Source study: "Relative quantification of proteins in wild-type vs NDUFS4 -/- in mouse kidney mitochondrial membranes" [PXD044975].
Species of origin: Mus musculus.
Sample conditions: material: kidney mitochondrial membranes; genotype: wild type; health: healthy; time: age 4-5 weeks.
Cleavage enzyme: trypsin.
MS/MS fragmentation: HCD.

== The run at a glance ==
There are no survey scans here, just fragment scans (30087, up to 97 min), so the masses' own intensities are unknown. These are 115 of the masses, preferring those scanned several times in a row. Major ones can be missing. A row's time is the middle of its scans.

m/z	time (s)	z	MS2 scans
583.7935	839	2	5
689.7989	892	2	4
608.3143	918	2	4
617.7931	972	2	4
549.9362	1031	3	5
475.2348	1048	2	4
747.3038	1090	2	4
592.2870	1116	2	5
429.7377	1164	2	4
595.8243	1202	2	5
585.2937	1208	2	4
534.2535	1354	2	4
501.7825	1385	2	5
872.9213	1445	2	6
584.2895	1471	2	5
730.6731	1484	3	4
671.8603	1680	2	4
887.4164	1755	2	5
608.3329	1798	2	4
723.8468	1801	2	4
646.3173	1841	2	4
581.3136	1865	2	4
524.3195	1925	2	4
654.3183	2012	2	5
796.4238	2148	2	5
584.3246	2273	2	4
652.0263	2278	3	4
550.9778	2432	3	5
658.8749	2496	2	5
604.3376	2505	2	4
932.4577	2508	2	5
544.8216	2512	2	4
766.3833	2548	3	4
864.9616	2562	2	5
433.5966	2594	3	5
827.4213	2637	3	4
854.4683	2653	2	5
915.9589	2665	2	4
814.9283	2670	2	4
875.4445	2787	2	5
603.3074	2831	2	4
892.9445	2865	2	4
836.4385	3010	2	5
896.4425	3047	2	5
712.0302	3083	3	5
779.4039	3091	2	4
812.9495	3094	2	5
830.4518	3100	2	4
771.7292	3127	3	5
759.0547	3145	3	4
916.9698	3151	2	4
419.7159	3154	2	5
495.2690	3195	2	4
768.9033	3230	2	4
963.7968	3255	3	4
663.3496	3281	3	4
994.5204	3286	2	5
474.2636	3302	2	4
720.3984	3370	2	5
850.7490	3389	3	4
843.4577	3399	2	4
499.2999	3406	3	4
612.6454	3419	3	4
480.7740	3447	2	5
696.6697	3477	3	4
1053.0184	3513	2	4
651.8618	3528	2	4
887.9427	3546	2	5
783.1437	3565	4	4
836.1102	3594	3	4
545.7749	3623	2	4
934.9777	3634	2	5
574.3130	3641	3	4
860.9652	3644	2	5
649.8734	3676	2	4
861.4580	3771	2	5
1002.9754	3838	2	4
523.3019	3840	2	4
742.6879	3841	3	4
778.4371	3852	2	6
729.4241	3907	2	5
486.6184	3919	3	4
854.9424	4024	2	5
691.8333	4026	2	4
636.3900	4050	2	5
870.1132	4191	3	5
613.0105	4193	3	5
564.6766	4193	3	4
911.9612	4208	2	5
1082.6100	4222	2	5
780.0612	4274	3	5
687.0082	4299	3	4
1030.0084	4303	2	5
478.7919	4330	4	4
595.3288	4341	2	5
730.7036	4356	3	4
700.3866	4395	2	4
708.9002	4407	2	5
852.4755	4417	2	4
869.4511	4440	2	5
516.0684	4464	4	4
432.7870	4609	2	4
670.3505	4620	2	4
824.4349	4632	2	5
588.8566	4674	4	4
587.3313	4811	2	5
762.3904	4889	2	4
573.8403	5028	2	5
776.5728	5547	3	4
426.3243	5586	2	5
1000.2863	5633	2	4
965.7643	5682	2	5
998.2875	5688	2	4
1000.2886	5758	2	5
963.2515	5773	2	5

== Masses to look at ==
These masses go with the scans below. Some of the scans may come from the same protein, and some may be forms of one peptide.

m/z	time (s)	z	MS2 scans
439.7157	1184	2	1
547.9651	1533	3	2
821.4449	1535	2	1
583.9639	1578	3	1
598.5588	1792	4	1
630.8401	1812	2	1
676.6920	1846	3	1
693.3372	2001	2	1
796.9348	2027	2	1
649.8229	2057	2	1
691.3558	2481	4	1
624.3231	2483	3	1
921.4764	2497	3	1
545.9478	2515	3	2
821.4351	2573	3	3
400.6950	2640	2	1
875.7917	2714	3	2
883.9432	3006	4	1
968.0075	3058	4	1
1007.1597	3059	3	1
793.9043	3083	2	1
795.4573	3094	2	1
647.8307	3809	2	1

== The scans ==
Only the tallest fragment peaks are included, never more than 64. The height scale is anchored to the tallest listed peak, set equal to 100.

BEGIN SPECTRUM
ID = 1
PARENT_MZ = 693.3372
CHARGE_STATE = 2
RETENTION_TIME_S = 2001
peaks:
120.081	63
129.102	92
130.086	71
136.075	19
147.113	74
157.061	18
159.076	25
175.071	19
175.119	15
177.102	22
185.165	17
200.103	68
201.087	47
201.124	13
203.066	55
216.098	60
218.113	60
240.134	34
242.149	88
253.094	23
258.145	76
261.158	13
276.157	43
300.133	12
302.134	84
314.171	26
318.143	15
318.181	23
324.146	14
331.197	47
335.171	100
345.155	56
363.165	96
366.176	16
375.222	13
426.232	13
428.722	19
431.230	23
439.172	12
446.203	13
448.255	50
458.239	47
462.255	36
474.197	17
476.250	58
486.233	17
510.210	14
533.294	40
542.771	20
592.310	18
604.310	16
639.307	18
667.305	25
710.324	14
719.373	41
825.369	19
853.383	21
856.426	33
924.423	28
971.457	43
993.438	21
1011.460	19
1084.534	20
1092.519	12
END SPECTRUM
Hits:
#1 SDVIDHWASVEK | 0.99
Matched peaks:
147.113: y1
276.157: y2
375.222: y3
462.255: y4
533.294: y5
719.373: y6
856.426: y7
428.722: y7^2
971.457: y8
486.233: y8^2
1084.534: y9
542.771: y9^2
592.310: y10^2
203.066: b2
302.134: b3
667.305: b6
853.383: b7
924.423: b8
1011.460: b9
129.102: y1-H2O
130.086: y1-NH3
258.145: y2-H2O
993.438: b9-H2O
1092.519: b10-H2O
175.071: a2
639.307: a6
345.155: internal WAS
366.176: internal IDH
439.172: internal DHW
510.210: internal DHWA

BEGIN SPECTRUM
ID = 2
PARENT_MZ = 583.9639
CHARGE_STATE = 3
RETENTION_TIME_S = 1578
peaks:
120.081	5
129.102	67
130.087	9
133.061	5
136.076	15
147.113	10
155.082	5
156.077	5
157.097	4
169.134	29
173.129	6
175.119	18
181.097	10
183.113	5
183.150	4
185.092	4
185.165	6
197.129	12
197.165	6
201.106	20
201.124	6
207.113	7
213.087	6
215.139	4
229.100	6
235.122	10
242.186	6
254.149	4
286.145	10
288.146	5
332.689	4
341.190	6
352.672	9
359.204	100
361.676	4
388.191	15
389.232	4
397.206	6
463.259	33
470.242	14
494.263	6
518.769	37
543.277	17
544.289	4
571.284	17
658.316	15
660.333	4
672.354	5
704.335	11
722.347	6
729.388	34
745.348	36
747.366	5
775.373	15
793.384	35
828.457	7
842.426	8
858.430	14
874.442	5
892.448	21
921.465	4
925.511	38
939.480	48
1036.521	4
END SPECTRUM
Hits:
#1 HPAVSETAVISSPDPSR | 0.99
Matched peaks:
175.119: y1
359.204: y3
571.284: y5
286.145: y5^2
658.316: y6
745.348: y7
858.430: y8
235.122: b2
722.347: b7
361.676: b7^2
793.384: b8
892.448: b9
341.190: y3-H2O
288.146: b3-H2O
704.335: b7-H2O
352.672: b7-H2O^2
775.373: b8-H2O
388.191: b8-H2O^2
874.442: b9-H2O
494.263: b10-H2O^2
157.097: internal SP-CO
173.129: internal IS-CO
183.113: internal IS-H2O
185.092: internal SP
201.124: internal IS
213.087: internal PD

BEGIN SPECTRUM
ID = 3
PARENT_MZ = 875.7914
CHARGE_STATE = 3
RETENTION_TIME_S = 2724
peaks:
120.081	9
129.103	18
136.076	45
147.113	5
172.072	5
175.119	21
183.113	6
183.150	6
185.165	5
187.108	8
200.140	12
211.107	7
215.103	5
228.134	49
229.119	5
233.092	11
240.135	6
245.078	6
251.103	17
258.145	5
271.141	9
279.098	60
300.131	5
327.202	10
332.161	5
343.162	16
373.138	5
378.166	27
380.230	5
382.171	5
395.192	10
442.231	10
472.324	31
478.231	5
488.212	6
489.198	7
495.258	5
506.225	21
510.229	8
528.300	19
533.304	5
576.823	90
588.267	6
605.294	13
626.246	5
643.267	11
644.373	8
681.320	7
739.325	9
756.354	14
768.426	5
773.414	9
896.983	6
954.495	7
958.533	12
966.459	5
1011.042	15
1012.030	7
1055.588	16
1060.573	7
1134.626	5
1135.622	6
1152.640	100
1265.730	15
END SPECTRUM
Hits:
#1 YDVQVIDEQGNVLPPGKEGDIAIR | 0.99
Matched peaks:
175.119: y1
472.324: y4
644.373: y6
773.414: y7
958.533: y9
1055.588: y10
528.300: y10^2
1152.640: y11
576.823: y11^2
1265.730: y12
768.426: y15^2
896.983: y17^2
954.495: y18^2
1011.042: y19^2
1060.573: y20^2
279.098: b2
378.166: b3
506.225: b4
605.294: b5
1134.626: y11-H2O
1135.622: y11-NH3
488.212: b4-H2O
489.198: b4-NH3
588.267: b5-NH3
251.103: a2
478.231: a4
172.072: internal GN
187.108: internal DV-CO
200.140: internal VQ-CO
215.103: internal DV
228.134: internal VQ
229.119: internal ID
240.135: internal KE-H2O
245.078: internal DE
258.145: internal KE
271.141: internal GNV
300.131: internal QGN
327.202: internal VQV
343.162: internal DVQ
373.138: internal DEQ
380.230: internal PPGK
442.231: internal DVQV
136.076: imm. Y

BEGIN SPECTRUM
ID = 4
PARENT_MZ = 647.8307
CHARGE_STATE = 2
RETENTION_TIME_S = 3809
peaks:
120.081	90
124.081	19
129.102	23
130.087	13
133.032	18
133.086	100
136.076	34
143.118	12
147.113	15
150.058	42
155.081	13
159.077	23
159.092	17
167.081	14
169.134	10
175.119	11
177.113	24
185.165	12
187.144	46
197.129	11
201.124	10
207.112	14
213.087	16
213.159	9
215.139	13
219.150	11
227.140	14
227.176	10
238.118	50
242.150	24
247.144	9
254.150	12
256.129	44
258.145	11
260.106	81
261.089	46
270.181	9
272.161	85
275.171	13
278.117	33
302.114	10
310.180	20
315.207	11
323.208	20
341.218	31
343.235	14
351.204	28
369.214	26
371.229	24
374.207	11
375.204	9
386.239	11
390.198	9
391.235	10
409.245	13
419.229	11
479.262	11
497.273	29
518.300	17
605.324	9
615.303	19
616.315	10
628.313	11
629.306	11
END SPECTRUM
Hits:
#1 TGLVFMPGTIQM | 0.99
Matched peaks:
150.058: y1
278.117: y2
159.077: b2
272.161: b3
371.229: b4
518.300: b5
260.106: y2-H2O
261.089: y2-NH3
628.313: y6-H2O
254.150: b3-H2O
343.235: a4
238.118: internal PGT-H2O
256.129: internal PGT
270.181: internal GLV
369.214: internal PGTI
497.273: internal PGTIQ
120.081: imm. F

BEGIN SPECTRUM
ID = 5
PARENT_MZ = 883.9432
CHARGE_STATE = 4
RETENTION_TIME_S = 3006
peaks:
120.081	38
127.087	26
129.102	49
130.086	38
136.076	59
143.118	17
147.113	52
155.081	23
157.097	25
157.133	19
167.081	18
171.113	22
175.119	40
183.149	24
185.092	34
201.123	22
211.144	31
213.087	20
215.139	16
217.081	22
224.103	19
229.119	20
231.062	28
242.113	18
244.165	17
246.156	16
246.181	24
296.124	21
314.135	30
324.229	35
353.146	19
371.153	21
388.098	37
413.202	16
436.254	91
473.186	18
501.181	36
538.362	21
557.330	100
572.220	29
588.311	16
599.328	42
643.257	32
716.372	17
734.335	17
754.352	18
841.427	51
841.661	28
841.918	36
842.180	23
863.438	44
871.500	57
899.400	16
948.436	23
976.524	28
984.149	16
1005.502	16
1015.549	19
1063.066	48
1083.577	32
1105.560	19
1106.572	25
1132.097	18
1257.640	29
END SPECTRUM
Hits:
#1 IGPSEVEN(deam)ALMEHPAVSETAVISSPDPSRGEVVK | 0.70
#2 IGPSEVENALMEHPAVSETAVISSPDPSRGEVVK at M+1 | 0.05
The extra dalton could be deamidation or an isotope peak.
Matched peaks (best match):
147.113: y1
246.181: y2
871.500: y8
436.254: y8^2
1083.577: y10
1257.640: y12
1063.066: y21^2
841.427: y24^3
984.149: y28^3
171.113: b2
129.102: y1-H2O
130.086: y1-NH3
143.118: a2
224.103: internal GPS-H2O
242.113: internal GPS
296.124: internal PSE-H2O
314.135: internal PSE
413.202: internal PSEV
473.186: internal EVEN(deam)

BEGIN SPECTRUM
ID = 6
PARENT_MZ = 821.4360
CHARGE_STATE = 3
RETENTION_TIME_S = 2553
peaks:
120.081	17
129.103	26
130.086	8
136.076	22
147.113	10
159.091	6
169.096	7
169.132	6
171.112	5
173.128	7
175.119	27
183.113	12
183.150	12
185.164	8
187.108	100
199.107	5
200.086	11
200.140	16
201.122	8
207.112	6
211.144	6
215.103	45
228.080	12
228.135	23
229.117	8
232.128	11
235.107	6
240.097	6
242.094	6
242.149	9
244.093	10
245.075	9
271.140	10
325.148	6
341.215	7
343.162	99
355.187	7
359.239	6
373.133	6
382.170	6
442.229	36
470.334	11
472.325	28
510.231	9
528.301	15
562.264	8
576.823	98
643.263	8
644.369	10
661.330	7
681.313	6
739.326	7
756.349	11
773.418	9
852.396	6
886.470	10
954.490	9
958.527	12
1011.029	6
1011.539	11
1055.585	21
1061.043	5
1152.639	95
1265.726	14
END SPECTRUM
Against scan 3, the neutral mass is about 163.07 Da lighter. The peaks in common include that scan's y9, y10, y10^2, y11, y11^2, y12, y18^2 and y19^2. Moved by the same mass: that scan's b3 to 215.103 (b2 here), b4 to 343.162 (b3 here), b5 to 442.229 (b4 here).
Hits:
#1 DVQVIDEQGNVLPPGKEGDIAIR | 0.99
Matched peaks:
175.119: y1
359.239: y3
472.325: y4
644.369: y6
773.418: y7
958.527: y9
1055.585: y10
528.301: y10^2
1152.639: y11
576.823: y11^2
1265.726: y12
954.490: y18^2
1011.029: y19^2
215.103: b2
343.162: b3
442.229: b4
325.148: b3-H2O
187.108: a2
183.150: internal LP-CO
200.140: internal VQ-CO
201.122: internal ID-CO
211.144: internal LP
228.135: internal VQ
229.117: internal ID
245.075: internal DE
271.140: internal GNV
373.133: internal DEQ
1011.539: y19^2 M+1

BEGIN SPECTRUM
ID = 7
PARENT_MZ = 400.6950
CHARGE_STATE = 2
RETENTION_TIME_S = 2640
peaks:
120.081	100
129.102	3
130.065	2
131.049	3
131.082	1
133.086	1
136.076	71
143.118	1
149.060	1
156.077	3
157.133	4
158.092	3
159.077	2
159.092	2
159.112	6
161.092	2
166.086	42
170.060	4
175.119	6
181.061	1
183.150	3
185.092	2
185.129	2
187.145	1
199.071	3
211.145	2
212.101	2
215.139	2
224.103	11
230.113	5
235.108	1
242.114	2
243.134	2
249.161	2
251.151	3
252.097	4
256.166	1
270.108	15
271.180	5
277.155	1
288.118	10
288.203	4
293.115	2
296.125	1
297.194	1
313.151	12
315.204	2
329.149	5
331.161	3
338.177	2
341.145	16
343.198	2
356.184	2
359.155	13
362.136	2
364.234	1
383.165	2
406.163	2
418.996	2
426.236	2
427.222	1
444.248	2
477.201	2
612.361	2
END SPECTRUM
Hits:
#1 ESAAIYF | 0.85
Matched peaks:
166.086: y1
329.149: y2
288.118: b3
359.155: b4
199.071: b2-H2O
270.108: b3-H2O
341.145: b4-H2O
331.161: a4
131.082: internal SA-CO
157.133: internal AI-CO
159.077: internal SA
185.129: internal AI
212.101: internal SAA-H2O
230.113: internal SAA
249.161: internal IY-CO
256.166: internal AAI
277.155: internal IY
343.198: internal SAAI
120.081: imm. F
136.076: imm. Y

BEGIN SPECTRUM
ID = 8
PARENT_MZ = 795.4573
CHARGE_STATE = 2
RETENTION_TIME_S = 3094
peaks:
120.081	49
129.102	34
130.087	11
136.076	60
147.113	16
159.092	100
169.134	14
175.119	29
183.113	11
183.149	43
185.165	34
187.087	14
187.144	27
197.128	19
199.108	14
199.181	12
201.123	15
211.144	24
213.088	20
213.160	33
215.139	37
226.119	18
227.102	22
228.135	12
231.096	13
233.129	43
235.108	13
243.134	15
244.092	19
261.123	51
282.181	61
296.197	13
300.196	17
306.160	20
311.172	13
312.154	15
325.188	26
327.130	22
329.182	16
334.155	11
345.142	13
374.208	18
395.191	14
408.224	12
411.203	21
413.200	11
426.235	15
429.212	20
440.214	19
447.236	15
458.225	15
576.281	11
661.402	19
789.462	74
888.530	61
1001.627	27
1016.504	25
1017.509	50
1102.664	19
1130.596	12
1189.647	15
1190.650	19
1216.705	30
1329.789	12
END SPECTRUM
Hits:
#1 YPINTLVGAPIIYR | 0.99
Matched peaks:
175.119: y1
661.402: y5
789.462: y7
888.530: y8
1102.664: y10
1216.705: y11
1329.789: y12
261.123: b2
374.208: b3
233.129: a2
226.119: internal GAP
228.135: internal VGA
282.181: internal API
311.172: internal INT-H2O
325.188: internal PIN
329.182: internal INT
426.235: internal PINT
136.076: imm. Y

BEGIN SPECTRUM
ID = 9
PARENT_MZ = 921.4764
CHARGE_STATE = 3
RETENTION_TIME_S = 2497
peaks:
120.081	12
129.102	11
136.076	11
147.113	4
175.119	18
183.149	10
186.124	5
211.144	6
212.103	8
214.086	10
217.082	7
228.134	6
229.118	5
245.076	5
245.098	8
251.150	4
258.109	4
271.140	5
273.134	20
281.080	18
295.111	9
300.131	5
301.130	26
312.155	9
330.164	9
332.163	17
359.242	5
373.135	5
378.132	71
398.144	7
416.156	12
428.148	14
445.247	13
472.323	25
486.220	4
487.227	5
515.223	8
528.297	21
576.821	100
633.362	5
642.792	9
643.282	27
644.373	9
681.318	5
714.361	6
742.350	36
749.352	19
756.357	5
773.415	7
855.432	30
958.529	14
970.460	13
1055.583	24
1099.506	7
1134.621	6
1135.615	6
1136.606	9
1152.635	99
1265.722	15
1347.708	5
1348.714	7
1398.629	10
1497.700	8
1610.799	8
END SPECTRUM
Compared with scan 3, this peptide measures about 137.05 Da heavier. Recurring here: scan 3's y6, y7, y9, y10, y10^2, y11, y11^2 and y12. Shifted by that mass: scan 3's b2 to 416.156 (b3 here), b3 to 515.223 (b4 here), b4 to 643.282 (b5 here), b5 to 742.350 (b6 here).
Hits:
#1 HYDVQVIDEQGNVLPPGKEGDIAIR | 0.99
Matched peaks:
175.119: y1
359.242: y3
472.323: y4
644.373: y6
773.415: y7
958.529: y9
1055.583: y10
528.297: y10^2
1152.635: y11
576.821: y11^2
1265.722: y12
633.362: y12^2
301.130: b2
416.156: b3
515.223: b4
643.282: b5
742.350: b6
855.432: b7
970.460: b8
1099.506: b9
642.792: b11^2
1398.629: b12
1497.700: b13
749.352: b13^2
1134.621: y11-H2O
1135.615: y11-NH3
398.144: b3-H2O
273.134: a2
487.227: a4
714.361: a6
183.149: internal LP-CO
186.124: internal GK
211.144: internal LP
217.082: internal DE-CO
228.134: internal VQ
229.118: internal ID
245.076: internal DE
258.109: internal EQ
271.140: internal GNV
300.131: internal QGN
373.135: internal DEQ
486.220: internal IDEQ
136.076: imm. Y

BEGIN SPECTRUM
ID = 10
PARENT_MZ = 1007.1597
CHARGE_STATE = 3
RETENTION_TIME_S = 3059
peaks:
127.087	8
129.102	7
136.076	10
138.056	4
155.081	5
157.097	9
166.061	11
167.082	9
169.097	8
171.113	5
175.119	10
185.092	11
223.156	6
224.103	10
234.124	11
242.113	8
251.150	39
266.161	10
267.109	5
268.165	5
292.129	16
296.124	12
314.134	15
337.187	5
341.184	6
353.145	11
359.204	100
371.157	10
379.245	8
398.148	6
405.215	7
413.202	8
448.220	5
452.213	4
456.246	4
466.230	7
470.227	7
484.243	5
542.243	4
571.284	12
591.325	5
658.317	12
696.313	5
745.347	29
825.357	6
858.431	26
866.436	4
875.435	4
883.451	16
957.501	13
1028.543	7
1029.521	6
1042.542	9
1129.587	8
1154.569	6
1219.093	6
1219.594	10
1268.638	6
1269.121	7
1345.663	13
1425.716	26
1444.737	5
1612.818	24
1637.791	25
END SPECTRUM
Relative to scan 2, the neutral mass is about 1269.59 Da heavier. Recurring here: scan 2's y1, y3, y5, y6, y7 and y8.
Hits:
#1 IGPSEVENALMEHPAVSETAVISSPDPSR | 0.99
Matched peaks:
175.119: y1
359.204: y3
571.284: y5
658.317: y6
745.347: y7
858.431: y8
957.501: y9
1028.543: y10
1129.587: y11
1345.663: y13
1444.737: y14
1612.818: y16
875.435: y17^2
1154.569: y22^2
1219.093: y23^2
1268.638: y24^2
171.113: b2
268.165: b3
484.243: b5
866.436: y17-H2O^2
337.187: b4-H2O
466.230: b5-H2O
456.246: a5
127.087: internal GP-CO
155.081: internal GP
157.097: internal PS-CO
167.082: internal PS-H2O
169.097: internal PA
185.092: internal PS
224.103: internal GPS-H2O
242.113: internal GPS
267.109: internal EH
296.124: internal PSE-H2O
314.134: internal PSE
371.157: internal GPSE
398.148: internal MEH
413.202: internal PSEV
542.243: internal PSEVE
1219.594: y23^2 M+1

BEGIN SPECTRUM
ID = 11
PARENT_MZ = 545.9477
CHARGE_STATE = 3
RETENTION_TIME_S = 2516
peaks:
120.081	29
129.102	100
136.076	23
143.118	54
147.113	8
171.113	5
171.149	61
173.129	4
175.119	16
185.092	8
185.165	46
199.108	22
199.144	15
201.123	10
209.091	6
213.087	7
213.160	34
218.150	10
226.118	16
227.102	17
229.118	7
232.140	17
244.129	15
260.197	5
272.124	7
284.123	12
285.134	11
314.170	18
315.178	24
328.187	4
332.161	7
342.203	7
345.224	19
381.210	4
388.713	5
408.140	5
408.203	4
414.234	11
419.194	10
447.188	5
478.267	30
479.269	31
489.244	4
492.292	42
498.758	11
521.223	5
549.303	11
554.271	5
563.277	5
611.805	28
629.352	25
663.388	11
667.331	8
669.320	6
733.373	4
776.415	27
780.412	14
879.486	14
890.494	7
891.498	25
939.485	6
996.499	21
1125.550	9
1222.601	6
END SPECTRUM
Hits:
#1 GIKDPEGYFHFIGR | 0.99
Matched peaks:
175.119: y1
232.140: y2
345.224: y3
492.292: y4
629.352: y5
315.178: y5^2
776.415: y6
388.713: y6^2
939.485: y7
996.499: y8
498.758: y8^2
1125.550: y9
563.277: y9^2
1222.601: y10
611.805: y10^2
669.320: y11^2
733.373: y12^2
489.244: y12^3
171.113: b2
414.234: b4
554.271: y9-H2O^2
199.108: b4-NH3^2
143.118: a2
185.092: internal DP-CO
209.091: internal PE-H2O
213.087: internal DP
227.102: internal PE
244.129: internal KD
284.123: internal PEG
285.134: internal FH
447.188: internal PEGY
120.081: imm. F
136.076: imm. Y
Likely interfering peptide: VVDLLAPYAK, charge 2, m/z 544.82; its peaks: y1 147.113, b2 199.144, y2 218.150, b3 314.170, y3 381.210, y4 478.267, y5 549.303, y8 890.494

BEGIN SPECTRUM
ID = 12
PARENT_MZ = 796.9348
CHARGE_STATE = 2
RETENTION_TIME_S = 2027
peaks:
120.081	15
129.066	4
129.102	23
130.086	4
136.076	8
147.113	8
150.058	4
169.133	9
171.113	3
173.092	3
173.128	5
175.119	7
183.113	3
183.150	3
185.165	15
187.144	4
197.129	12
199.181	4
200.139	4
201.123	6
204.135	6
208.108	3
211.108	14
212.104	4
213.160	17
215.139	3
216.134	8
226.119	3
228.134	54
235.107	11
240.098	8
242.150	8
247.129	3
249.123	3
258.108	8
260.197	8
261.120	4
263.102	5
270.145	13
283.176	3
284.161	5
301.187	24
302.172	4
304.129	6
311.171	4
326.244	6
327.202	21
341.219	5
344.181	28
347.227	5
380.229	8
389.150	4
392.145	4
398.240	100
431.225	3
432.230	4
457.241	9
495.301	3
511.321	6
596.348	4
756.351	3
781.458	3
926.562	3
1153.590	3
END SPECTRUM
Hits:
#1 VQVIDEQGNVLPPGK | 0.99
Matched peaks:
147.113: y1
204.135: y2
301.187: y3
398.240: y4
511.321: y5
781.458: y8
1153.590: y11
228.134: b2
327.202: b3
129.102: y1-H2O
130.086: y1-NH3
283.176: y3-H2O
284.161: y3-NH3
380.229: y4-H2O
211.108: b2-NH3
200.139: a2
185.165: internal VI-CO
213.160: internal VI
240.098: internal EQ-H2O
258.108: internal EQ
341.219: internal QVI

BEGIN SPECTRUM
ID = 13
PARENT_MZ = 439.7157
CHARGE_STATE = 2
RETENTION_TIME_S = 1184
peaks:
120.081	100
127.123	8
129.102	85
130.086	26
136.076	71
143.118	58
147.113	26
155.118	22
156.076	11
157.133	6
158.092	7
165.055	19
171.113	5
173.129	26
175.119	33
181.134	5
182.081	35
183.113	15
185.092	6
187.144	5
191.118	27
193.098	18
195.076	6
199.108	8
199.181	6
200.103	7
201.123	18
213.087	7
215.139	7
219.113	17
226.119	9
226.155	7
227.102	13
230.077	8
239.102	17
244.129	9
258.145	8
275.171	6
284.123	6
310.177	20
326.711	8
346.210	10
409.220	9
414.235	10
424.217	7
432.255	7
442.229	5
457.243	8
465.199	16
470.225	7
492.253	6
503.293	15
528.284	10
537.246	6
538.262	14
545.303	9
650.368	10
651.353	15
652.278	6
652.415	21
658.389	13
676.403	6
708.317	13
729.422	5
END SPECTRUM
Compared with scan 11, this peptide measures about 757.40 Da lighter. The peaks in common include that scan's b2 and b4. Shifted by that mass: scan 11's y7 to 182.081 (y1 here), y8 to 239.102 (y2 here), y10 to 465.199 (y4 here).
Hits:
#1 GIKDPEGY | 0.50
Matched peaks:
182.081: y1
239.102: y2
465.199: y4
708.317: y6
171.113: b2
414.235: b4
199.108: b4-NH3^2
143.118: a2
284.123: internal PEG
470.225: internal KDPE
136.076: imm. Y

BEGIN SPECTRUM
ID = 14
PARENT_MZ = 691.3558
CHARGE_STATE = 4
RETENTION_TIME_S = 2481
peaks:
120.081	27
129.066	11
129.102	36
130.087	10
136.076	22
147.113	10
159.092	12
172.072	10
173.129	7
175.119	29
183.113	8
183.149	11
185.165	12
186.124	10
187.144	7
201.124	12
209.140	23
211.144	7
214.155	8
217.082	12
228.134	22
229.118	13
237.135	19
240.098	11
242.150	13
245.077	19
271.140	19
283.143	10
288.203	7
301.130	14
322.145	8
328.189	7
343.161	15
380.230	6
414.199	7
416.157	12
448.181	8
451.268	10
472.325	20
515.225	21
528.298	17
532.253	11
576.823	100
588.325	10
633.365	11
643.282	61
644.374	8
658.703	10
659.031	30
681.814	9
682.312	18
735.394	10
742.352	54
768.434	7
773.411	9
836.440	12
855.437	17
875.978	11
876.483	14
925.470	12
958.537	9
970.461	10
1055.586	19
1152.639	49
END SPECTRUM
The same neutral mass as scan 9, in a different charge state and at about the same time. The peaks in common include that scan's y6, y7, y9, y10, y10^2, y11, y11^2 and y12^2.
Hits:
#1 HYDVQVIDEQGNVLPPGKEGDIAIR | 0.99
Matched peaks:
175.119: y1
288.203: y2
472.325: y4
644.374: y6
773.411: y7
958.537: y9
1055.586: y10
528.298: y10^2
1152.639: y11
576.823: y11^2
633.365: y12^2
768.434: y15^2
301.130: b2
416.157: b3
515.225: b4
643.282: b5
322.145: b5^2
742.352: b6
855.437: b7
970.461: b8
172.072: internal GN
183.149: internal LP-CO
186.124: internal GK
201.124: internal ID-CO
211.144: internal LP
217.082: internal DE-CO
228.134: internal VQ
229.118: internal ID
245.077: internal DE
271.140: internal GNV
328.189: internal VID
343.161: internal DVQ
380.230: internal PPGK
136.076: imm. Y

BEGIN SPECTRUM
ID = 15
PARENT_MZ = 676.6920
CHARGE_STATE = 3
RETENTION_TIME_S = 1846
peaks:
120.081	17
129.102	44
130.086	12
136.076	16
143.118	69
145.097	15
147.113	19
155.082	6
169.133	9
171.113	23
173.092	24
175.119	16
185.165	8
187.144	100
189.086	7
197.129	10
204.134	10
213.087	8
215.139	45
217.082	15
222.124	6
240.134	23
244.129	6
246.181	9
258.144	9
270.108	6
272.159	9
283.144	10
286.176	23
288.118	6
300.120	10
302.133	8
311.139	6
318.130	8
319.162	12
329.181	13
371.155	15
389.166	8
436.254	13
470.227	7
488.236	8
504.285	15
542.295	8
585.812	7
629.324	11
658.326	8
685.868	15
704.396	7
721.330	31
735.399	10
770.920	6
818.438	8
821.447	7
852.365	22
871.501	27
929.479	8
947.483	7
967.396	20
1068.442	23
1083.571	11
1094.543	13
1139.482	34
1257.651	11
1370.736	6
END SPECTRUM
Hits:
#1 AVSETAVISSPDPSRGEVVK | 0.99
Matched peaks:
147.113: y1
246.181: y2
871.501: y8
436.254: y8^2
1083.571: y10
542.295: y10^2
585.812: y11^2
1257.651: y12
629.324: y12^2
1370.736: y13
685.868: y13^2
735.399: y14^2
770.920: y15^2
821.447: y16^2
929.479: y18^2
171.113: b2
258.144: b3
488.236: b5
129.102: y1-H2O
130.086: y1-NH3
240.134: b3-H2O
470.227: b5-H2O
143.118: a2
272.159: internal TAV
300.120: internal SPD
302.133: internal ETA
318.130: internal SET
389.166: internal SETA

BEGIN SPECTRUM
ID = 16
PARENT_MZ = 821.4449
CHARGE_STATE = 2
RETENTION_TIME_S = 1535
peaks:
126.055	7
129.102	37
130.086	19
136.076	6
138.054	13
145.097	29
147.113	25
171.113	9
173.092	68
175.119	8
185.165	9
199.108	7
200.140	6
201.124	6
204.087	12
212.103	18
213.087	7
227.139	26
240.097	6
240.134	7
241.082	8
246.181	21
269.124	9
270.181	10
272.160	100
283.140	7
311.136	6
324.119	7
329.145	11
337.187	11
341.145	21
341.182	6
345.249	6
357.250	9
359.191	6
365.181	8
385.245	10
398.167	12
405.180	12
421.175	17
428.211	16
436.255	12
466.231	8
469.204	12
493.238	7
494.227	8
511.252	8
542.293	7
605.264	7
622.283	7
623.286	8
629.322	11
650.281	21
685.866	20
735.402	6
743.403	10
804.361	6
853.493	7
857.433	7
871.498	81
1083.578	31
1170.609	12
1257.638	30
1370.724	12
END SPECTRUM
Compared with scan 15, this peptide measures about 386.18 Da lighter. Recurring here: scan 15's y8^2, y10, y10^2, y12, y12^2, y13, y13^2 and y14^2.
Hits:
#1 TAVISSPDPSRGEVVK | 0.99
Matched peaks:
147.113: y1
246.181: y2
345.249: y3
871.498: y8
436.255: y8^2
1083.578: y10
542.293: y10^2
1170.609: y11
1257.638: y12
629.322: y12^2
1370.724: y13
685.866: y13^2
735.402: y14^2
173.092: b2
272.160: b3
385.245: b4
129.102: y1-H2O
130.086: y1-NH3
853.493: y8-H2O
145.097: a2
357.250: a4
171.113: internal AV
201.124: internal IS
213.087: internal PD

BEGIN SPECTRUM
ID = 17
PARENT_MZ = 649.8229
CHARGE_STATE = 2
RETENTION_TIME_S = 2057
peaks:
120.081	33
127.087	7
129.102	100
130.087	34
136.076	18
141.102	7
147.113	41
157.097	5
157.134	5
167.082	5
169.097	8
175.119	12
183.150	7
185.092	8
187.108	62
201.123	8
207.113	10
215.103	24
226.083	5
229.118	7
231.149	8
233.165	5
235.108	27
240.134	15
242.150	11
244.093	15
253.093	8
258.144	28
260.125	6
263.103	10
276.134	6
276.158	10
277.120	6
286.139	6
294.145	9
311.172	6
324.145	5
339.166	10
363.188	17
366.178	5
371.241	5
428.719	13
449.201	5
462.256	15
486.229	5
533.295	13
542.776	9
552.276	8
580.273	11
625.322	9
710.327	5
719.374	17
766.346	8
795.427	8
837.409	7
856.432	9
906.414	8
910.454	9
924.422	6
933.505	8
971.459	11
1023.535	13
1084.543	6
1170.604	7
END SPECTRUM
Against scan 1, the neutral mass is about 87.03 Da lighter. Shared peaks include that scan's y5, y6, y7, y7^2, y8, y8^2, y9 and y9^2. Shifted by that mass: scan 1's b3 to 215.103 (b2 here), b6 to 580.273 (b5 here), b7 to 766.346 (b6 here), b9 to 924.422 (b8 here).
Hits:
#1 DVIDHWASVEK | 0.99
Matched peaks:
147.113: y1
276.158: y2
462.256: y4
533.295: y5
719.374: y6
856.432: y7
428.719: y7^2
971.459: y8
486.229: y8^2
1084.543: y9
542.776: y9^2
215.103: b2
580.273: b5
766.346: b6
924.422: b8
129.102: y1-H2O
130.087: y1-NH3
258.144: y2-H2O
906.414: b8-H2O
187.108: a2
552.276: a5
366.178: internal IDH

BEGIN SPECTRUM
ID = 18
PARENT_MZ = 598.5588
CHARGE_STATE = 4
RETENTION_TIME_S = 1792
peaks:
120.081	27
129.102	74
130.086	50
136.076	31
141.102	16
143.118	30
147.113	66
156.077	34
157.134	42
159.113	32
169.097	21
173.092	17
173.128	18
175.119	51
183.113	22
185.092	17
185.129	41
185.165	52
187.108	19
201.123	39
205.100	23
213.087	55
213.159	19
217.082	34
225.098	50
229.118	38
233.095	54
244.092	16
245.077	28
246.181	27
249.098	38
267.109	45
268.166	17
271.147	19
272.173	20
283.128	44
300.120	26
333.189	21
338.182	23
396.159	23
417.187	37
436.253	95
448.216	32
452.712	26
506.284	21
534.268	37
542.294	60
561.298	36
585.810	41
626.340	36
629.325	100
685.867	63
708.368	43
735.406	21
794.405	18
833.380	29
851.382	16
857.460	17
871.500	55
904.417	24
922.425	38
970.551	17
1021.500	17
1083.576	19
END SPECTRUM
Compared with scan 15, this peptide measures about 363.15 Da heavier. The peaks in common include that scan's y8, y8^2, y10, y10^2, y11^2, y12^2, y13^2 and y14^2. Shifted by that mass: scan 15's b2 to 534.268 (b5 here), b5 to 851.382 (b8 here).
Hits:
#1 EHPAVSETAVISSPDPSRGEVVK | 0.99
Matched peaks:
147.113: y1
246.181: y2
173.128: y3^2
871.500: y8
436.253: y8^2
1083.576: y10
542.294: y10^2
585.810: y11^2
629.325: y12^2
685.867: y13^2
735.406: y14^2
267.109: b2
534.268: b5
851.382: b8
922.425: b9
1021.500: b10
129.102: y1-H2O
130.086: y1-NH3
249.098: b2-H2O
417.187: b4-H2O
833.380: b8-H2O
904.417: b9-H2O
452.712: b9-H2O^2
141.102: internal PA-CO
159.113: internal VS-CO
169.097: internal PA
173.092: internal TA
183.113: internal IS-H2O
185.092: internal SP
185.165: internal VI-CO
187.108: internal VS
201.123: internal IS
213.087: internal PD
213.159: internal VI
217.082: internal SE
229.118: internal EV
268.166: internal PAV
300.120: internal SPD

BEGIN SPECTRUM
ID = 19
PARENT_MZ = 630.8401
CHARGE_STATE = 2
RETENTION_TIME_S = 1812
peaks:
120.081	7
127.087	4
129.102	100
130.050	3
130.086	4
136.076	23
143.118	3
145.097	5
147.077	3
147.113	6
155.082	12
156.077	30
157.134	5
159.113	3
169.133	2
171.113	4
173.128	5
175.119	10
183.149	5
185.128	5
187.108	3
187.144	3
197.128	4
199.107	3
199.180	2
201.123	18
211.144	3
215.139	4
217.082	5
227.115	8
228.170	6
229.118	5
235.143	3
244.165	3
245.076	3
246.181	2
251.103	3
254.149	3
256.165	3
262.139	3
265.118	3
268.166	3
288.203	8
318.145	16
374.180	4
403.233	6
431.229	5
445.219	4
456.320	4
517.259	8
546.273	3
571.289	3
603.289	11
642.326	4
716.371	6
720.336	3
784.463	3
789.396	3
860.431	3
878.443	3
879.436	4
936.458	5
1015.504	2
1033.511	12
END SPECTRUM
Hits:
#1 VKPGYLGTAFAH | 0.99
Matched peaks:
156.077: y1
227.115: y2
374.180: y3
445.219: y4
546.273: y5
603.289: y6
716.371: y7
879.436: y8
936.458: y9
1033.511: y10
517.259: y10^2
228.170: b2
1015.504: y10-H2O
211.144: b2-NH3
318.145: internal PGY
431.229: internal PGYL
120.081: imm. F
136.076: imm. Y

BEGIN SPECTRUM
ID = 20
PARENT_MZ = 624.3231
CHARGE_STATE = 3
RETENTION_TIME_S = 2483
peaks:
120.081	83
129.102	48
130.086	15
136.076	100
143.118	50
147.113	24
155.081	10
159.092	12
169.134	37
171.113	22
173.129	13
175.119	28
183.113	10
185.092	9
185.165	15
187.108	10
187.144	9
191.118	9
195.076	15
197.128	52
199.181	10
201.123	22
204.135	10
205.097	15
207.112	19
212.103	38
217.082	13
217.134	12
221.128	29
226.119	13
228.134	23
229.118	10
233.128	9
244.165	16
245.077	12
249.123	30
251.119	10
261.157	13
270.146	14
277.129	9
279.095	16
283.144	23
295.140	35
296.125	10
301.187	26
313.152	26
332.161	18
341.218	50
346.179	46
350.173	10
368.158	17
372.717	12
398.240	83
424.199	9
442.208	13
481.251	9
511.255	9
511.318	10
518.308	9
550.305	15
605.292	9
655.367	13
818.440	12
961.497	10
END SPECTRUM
Compared with scan 12, this peptide measures about 278.09 Da heavier. Recurring here: scan 12's y1, y2, y3 and y4. Shifted by that mass: that scan's b3 to 605.292 (b5 here).
Hits:
#1 YDVQVIDEQGNVLPPGK | 0.90
Matched peaks:
147.113: y1
204.135: y2
301.187: y3
398.240: y4
279.095: b2
605.292: b5
129.102: y1-H2O
130.086: y1-NH3
187.108: y2-NH3
350.173: a3
341.218: internal QVI
136.076: imm. Y

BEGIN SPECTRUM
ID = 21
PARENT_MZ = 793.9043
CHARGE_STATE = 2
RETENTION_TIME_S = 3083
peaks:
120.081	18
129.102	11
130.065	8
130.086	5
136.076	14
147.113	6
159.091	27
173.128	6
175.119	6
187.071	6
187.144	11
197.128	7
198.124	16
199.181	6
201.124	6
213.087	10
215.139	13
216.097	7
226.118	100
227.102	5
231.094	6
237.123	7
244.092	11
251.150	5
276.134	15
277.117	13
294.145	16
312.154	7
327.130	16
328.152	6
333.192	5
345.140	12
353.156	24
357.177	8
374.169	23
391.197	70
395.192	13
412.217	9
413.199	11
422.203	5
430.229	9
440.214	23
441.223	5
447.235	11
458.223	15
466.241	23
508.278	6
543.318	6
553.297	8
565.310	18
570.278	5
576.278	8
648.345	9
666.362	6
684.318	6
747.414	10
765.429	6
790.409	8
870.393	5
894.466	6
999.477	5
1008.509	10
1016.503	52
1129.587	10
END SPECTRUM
Hits:
#1 GGETLLPETLENWK | 0.99
Matched peaks:
147.113: y1
333.192: y2
447.235: y3
576.278: y4
790.409: y6
1016.503: y8
1129.587: y9
244.092: b3
345.140: b4
458.223: b5
129.102: y1-H2O
130.086: y1-NH3
999.477: y8-NH3
327.130: b4-H2O
440.214: b5-H2O
553.297: b6-H2O
216.097: a3
430.229: a5
328.152: internal PET
357.177: internal LEN
570.278: internal PETLE
684.318: internal PETLEN
159.091: imm. W

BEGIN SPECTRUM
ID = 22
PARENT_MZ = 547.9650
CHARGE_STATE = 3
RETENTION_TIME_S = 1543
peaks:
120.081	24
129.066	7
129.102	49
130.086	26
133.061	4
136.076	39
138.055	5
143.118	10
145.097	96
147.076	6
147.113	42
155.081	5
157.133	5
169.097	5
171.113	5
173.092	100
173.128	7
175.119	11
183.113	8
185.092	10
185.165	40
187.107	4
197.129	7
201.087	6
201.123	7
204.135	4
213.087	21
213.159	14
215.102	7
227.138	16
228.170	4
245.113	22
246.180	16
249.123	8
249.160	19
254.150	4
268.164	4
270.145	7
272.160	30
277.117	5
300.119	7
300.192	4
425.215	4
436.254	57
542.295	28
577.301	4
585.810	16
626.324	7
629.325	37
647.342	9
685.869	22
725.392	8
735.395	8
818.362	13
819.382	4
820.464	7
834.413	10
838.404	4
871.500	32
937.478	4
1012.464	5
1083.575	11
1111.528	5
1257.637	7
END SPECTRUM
The same neutral mass as scan 16, in a different charge state and at about the same time. The peaks in common include scan 16's y8, y8^2, y10, y10^2, y12, y12^2, y13^2 and y14^2.
Hits:
#1 TAVISSPDPSRGEVVK | 0.99
Matched peaks:
147.113: y1
246.180: y2
173.128: y3^2
871.500: y8
436.254: y8^2
1083.575: y10
542.295: y10^2
585.810: y11^2
1257.637: y12
629.325: y12^2
685.869: y13^2
735.395: y14^2
173.092: b2
272.160: b3
129.102: y1-H2O
130.086: y1-NH3
228.170: y2-H2O
577.301: y11-NH3^2
155.081: b2-H2O
254.150: b3-H2O
145.097: a2
143.118: internal AV-CO
171.113: internal AV
183.113: internal IS-H2O
185.092: internal SP
185.165: internal VI-CO
201.123: internal IS
213.087: internal PD
213.159: internal VI
300.119: internal SPD
300.192: internal VIS
626.324: internal PSRGEV

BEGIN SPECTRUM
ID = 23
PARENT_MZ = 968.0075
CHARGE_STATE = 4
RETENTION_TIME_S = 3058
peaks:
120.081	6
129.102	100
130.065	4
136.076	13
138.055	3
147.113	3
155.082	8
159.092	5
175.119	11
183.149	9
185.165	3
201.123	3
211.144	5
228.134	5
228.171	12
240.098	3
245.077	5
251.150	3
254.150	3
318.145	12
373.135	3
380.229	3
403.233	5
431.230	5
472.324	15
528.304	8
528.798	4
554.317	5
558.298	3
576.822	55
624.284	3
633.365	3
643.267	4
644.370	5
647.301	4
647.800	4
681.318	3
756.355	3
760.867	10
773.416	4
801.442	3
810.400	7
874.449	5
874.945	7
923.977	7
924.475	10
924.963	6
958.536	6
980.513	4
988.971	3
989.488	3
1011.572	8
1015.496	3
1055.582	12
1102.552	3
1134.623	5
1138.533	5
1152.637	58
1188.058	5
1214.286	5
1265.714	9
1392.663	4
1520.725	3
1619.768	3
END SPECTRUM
Hits:
#1 VKPGYLGTAFAHYDVQVIDEQGNVLPPGKEGDIAIR at M+2 | 0.80
#2 VKPGYLGTAFAHYDVQVIDEQGN(deam)VLPPGKEGDIAIR at M+1 | 0.05
The extra dalton could be deamidation or an isotope peak.
Matched peaks (best match):
175.119: y1
472.324: y4
644.370: y6
773.416: y7
958.536: y9
1055.582: y10
528.304: y10^2
1152.637: y11
576.822: y11^2
1265.714: y12
633.365: y12^2
228.171: b2
760.867: b14^2
810.400: b15^2
874.449: b16^2
923.977: b17^2
980.513: b18^2
1102.552: b20^2
1134.623: y11-H2O
211.144: b2-NH3
155.082: internal PG
228.134: internal VQ
245.077: internal DE
318.145: internal PGY
373.135: internal DEQ
380.229: internal PPGK
431.230: internal PGYL
120.081: imm. F
136.076: imm. Y
874.945: b16^2 M+1
924.475: b17^2 M+1

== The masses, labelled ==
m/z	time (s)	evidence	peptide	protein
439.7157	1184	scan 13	GIKDPEGY (uncertain)	Acsm2, if the peptide is right
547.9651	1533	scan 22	TAVISSPDPSRGEVVK	Acsm2
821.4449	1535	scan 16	TAVISSPDPSRGEVVK	Acsm2
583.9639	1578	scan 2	HPAVSETAVISSPDPSR	Acsm2
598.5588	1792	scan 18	EHPAVSETAVISSPDPSRGEVVK	Acsm2
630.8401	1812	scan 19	VKPGYLGTAFAH	Acsm2
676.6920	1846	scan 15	AVSETAVISSPDPSRGEVVK	Acsm2
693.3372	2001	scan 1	SDVIDHWASVEK	Acsm2
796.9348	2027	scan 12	VQVIDEQGNVLPPGK	Acsm2
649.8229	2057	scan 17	DVIDHWASVEK	Acsm2
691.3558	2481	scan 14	HYDVQVIDEQGNVLPPGKEGDIAIR	Acsm2
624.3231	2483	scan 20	YDVQVIDEQGNVLPPGK	Acsm2
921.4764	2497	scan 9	HYDVQVIDEQGNVLPPGKEGDIAIR	Acsm2
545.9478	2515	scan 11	GIKDPEGYFHFIGR	Acsm2
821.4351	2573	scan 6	DVQVIDEQGNVLPPGKEGDIAIR	Acsm2
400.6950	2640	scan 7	ESAAIYF	Acsm2
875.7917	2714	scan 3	YDVQVIDEQGNVLPPGKEGDIAIR	Acsm2
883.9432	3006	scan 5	IGPSEVEN(deam)ALMEHPAVSETAVISSPDPSRGEVVK (uncertain)	Acsm2, if the peptide is right
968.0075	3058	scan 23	VKPGYLGTAFAHYDVQVIDEQGNVLPPGKEGDIAIR at M+2 (uncertain)	Acsm2
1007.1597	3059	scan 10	IGPSEVENALMEHPAVSETAVISSPDPSR	Acsm2
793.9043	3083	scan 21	GGETLLPETLENWK	Acsm2
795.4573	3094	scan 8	YPINTLVGAPIIYR	Acsm2
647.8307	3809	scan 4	TGLVFMPGTIQM	Acsm2

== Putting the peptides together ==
- Scans 1, 2, 3, 4, 6, 7, 8, 9, 10, 11, 12, 14, 15, 16, 17, 18, 19, 20, 21, 22 and 23: 19 peptides of Acyl-coenzyme A synthetase ACSM2, mitochondrial (Acsm2, Q8K0L3). These scans cover residues 48-59, 129-140, 214-220, 304-317, 338-351, 379-414, 449-462 and 474-507 of its 575 residues. Scans 5 and 13 may belong here too.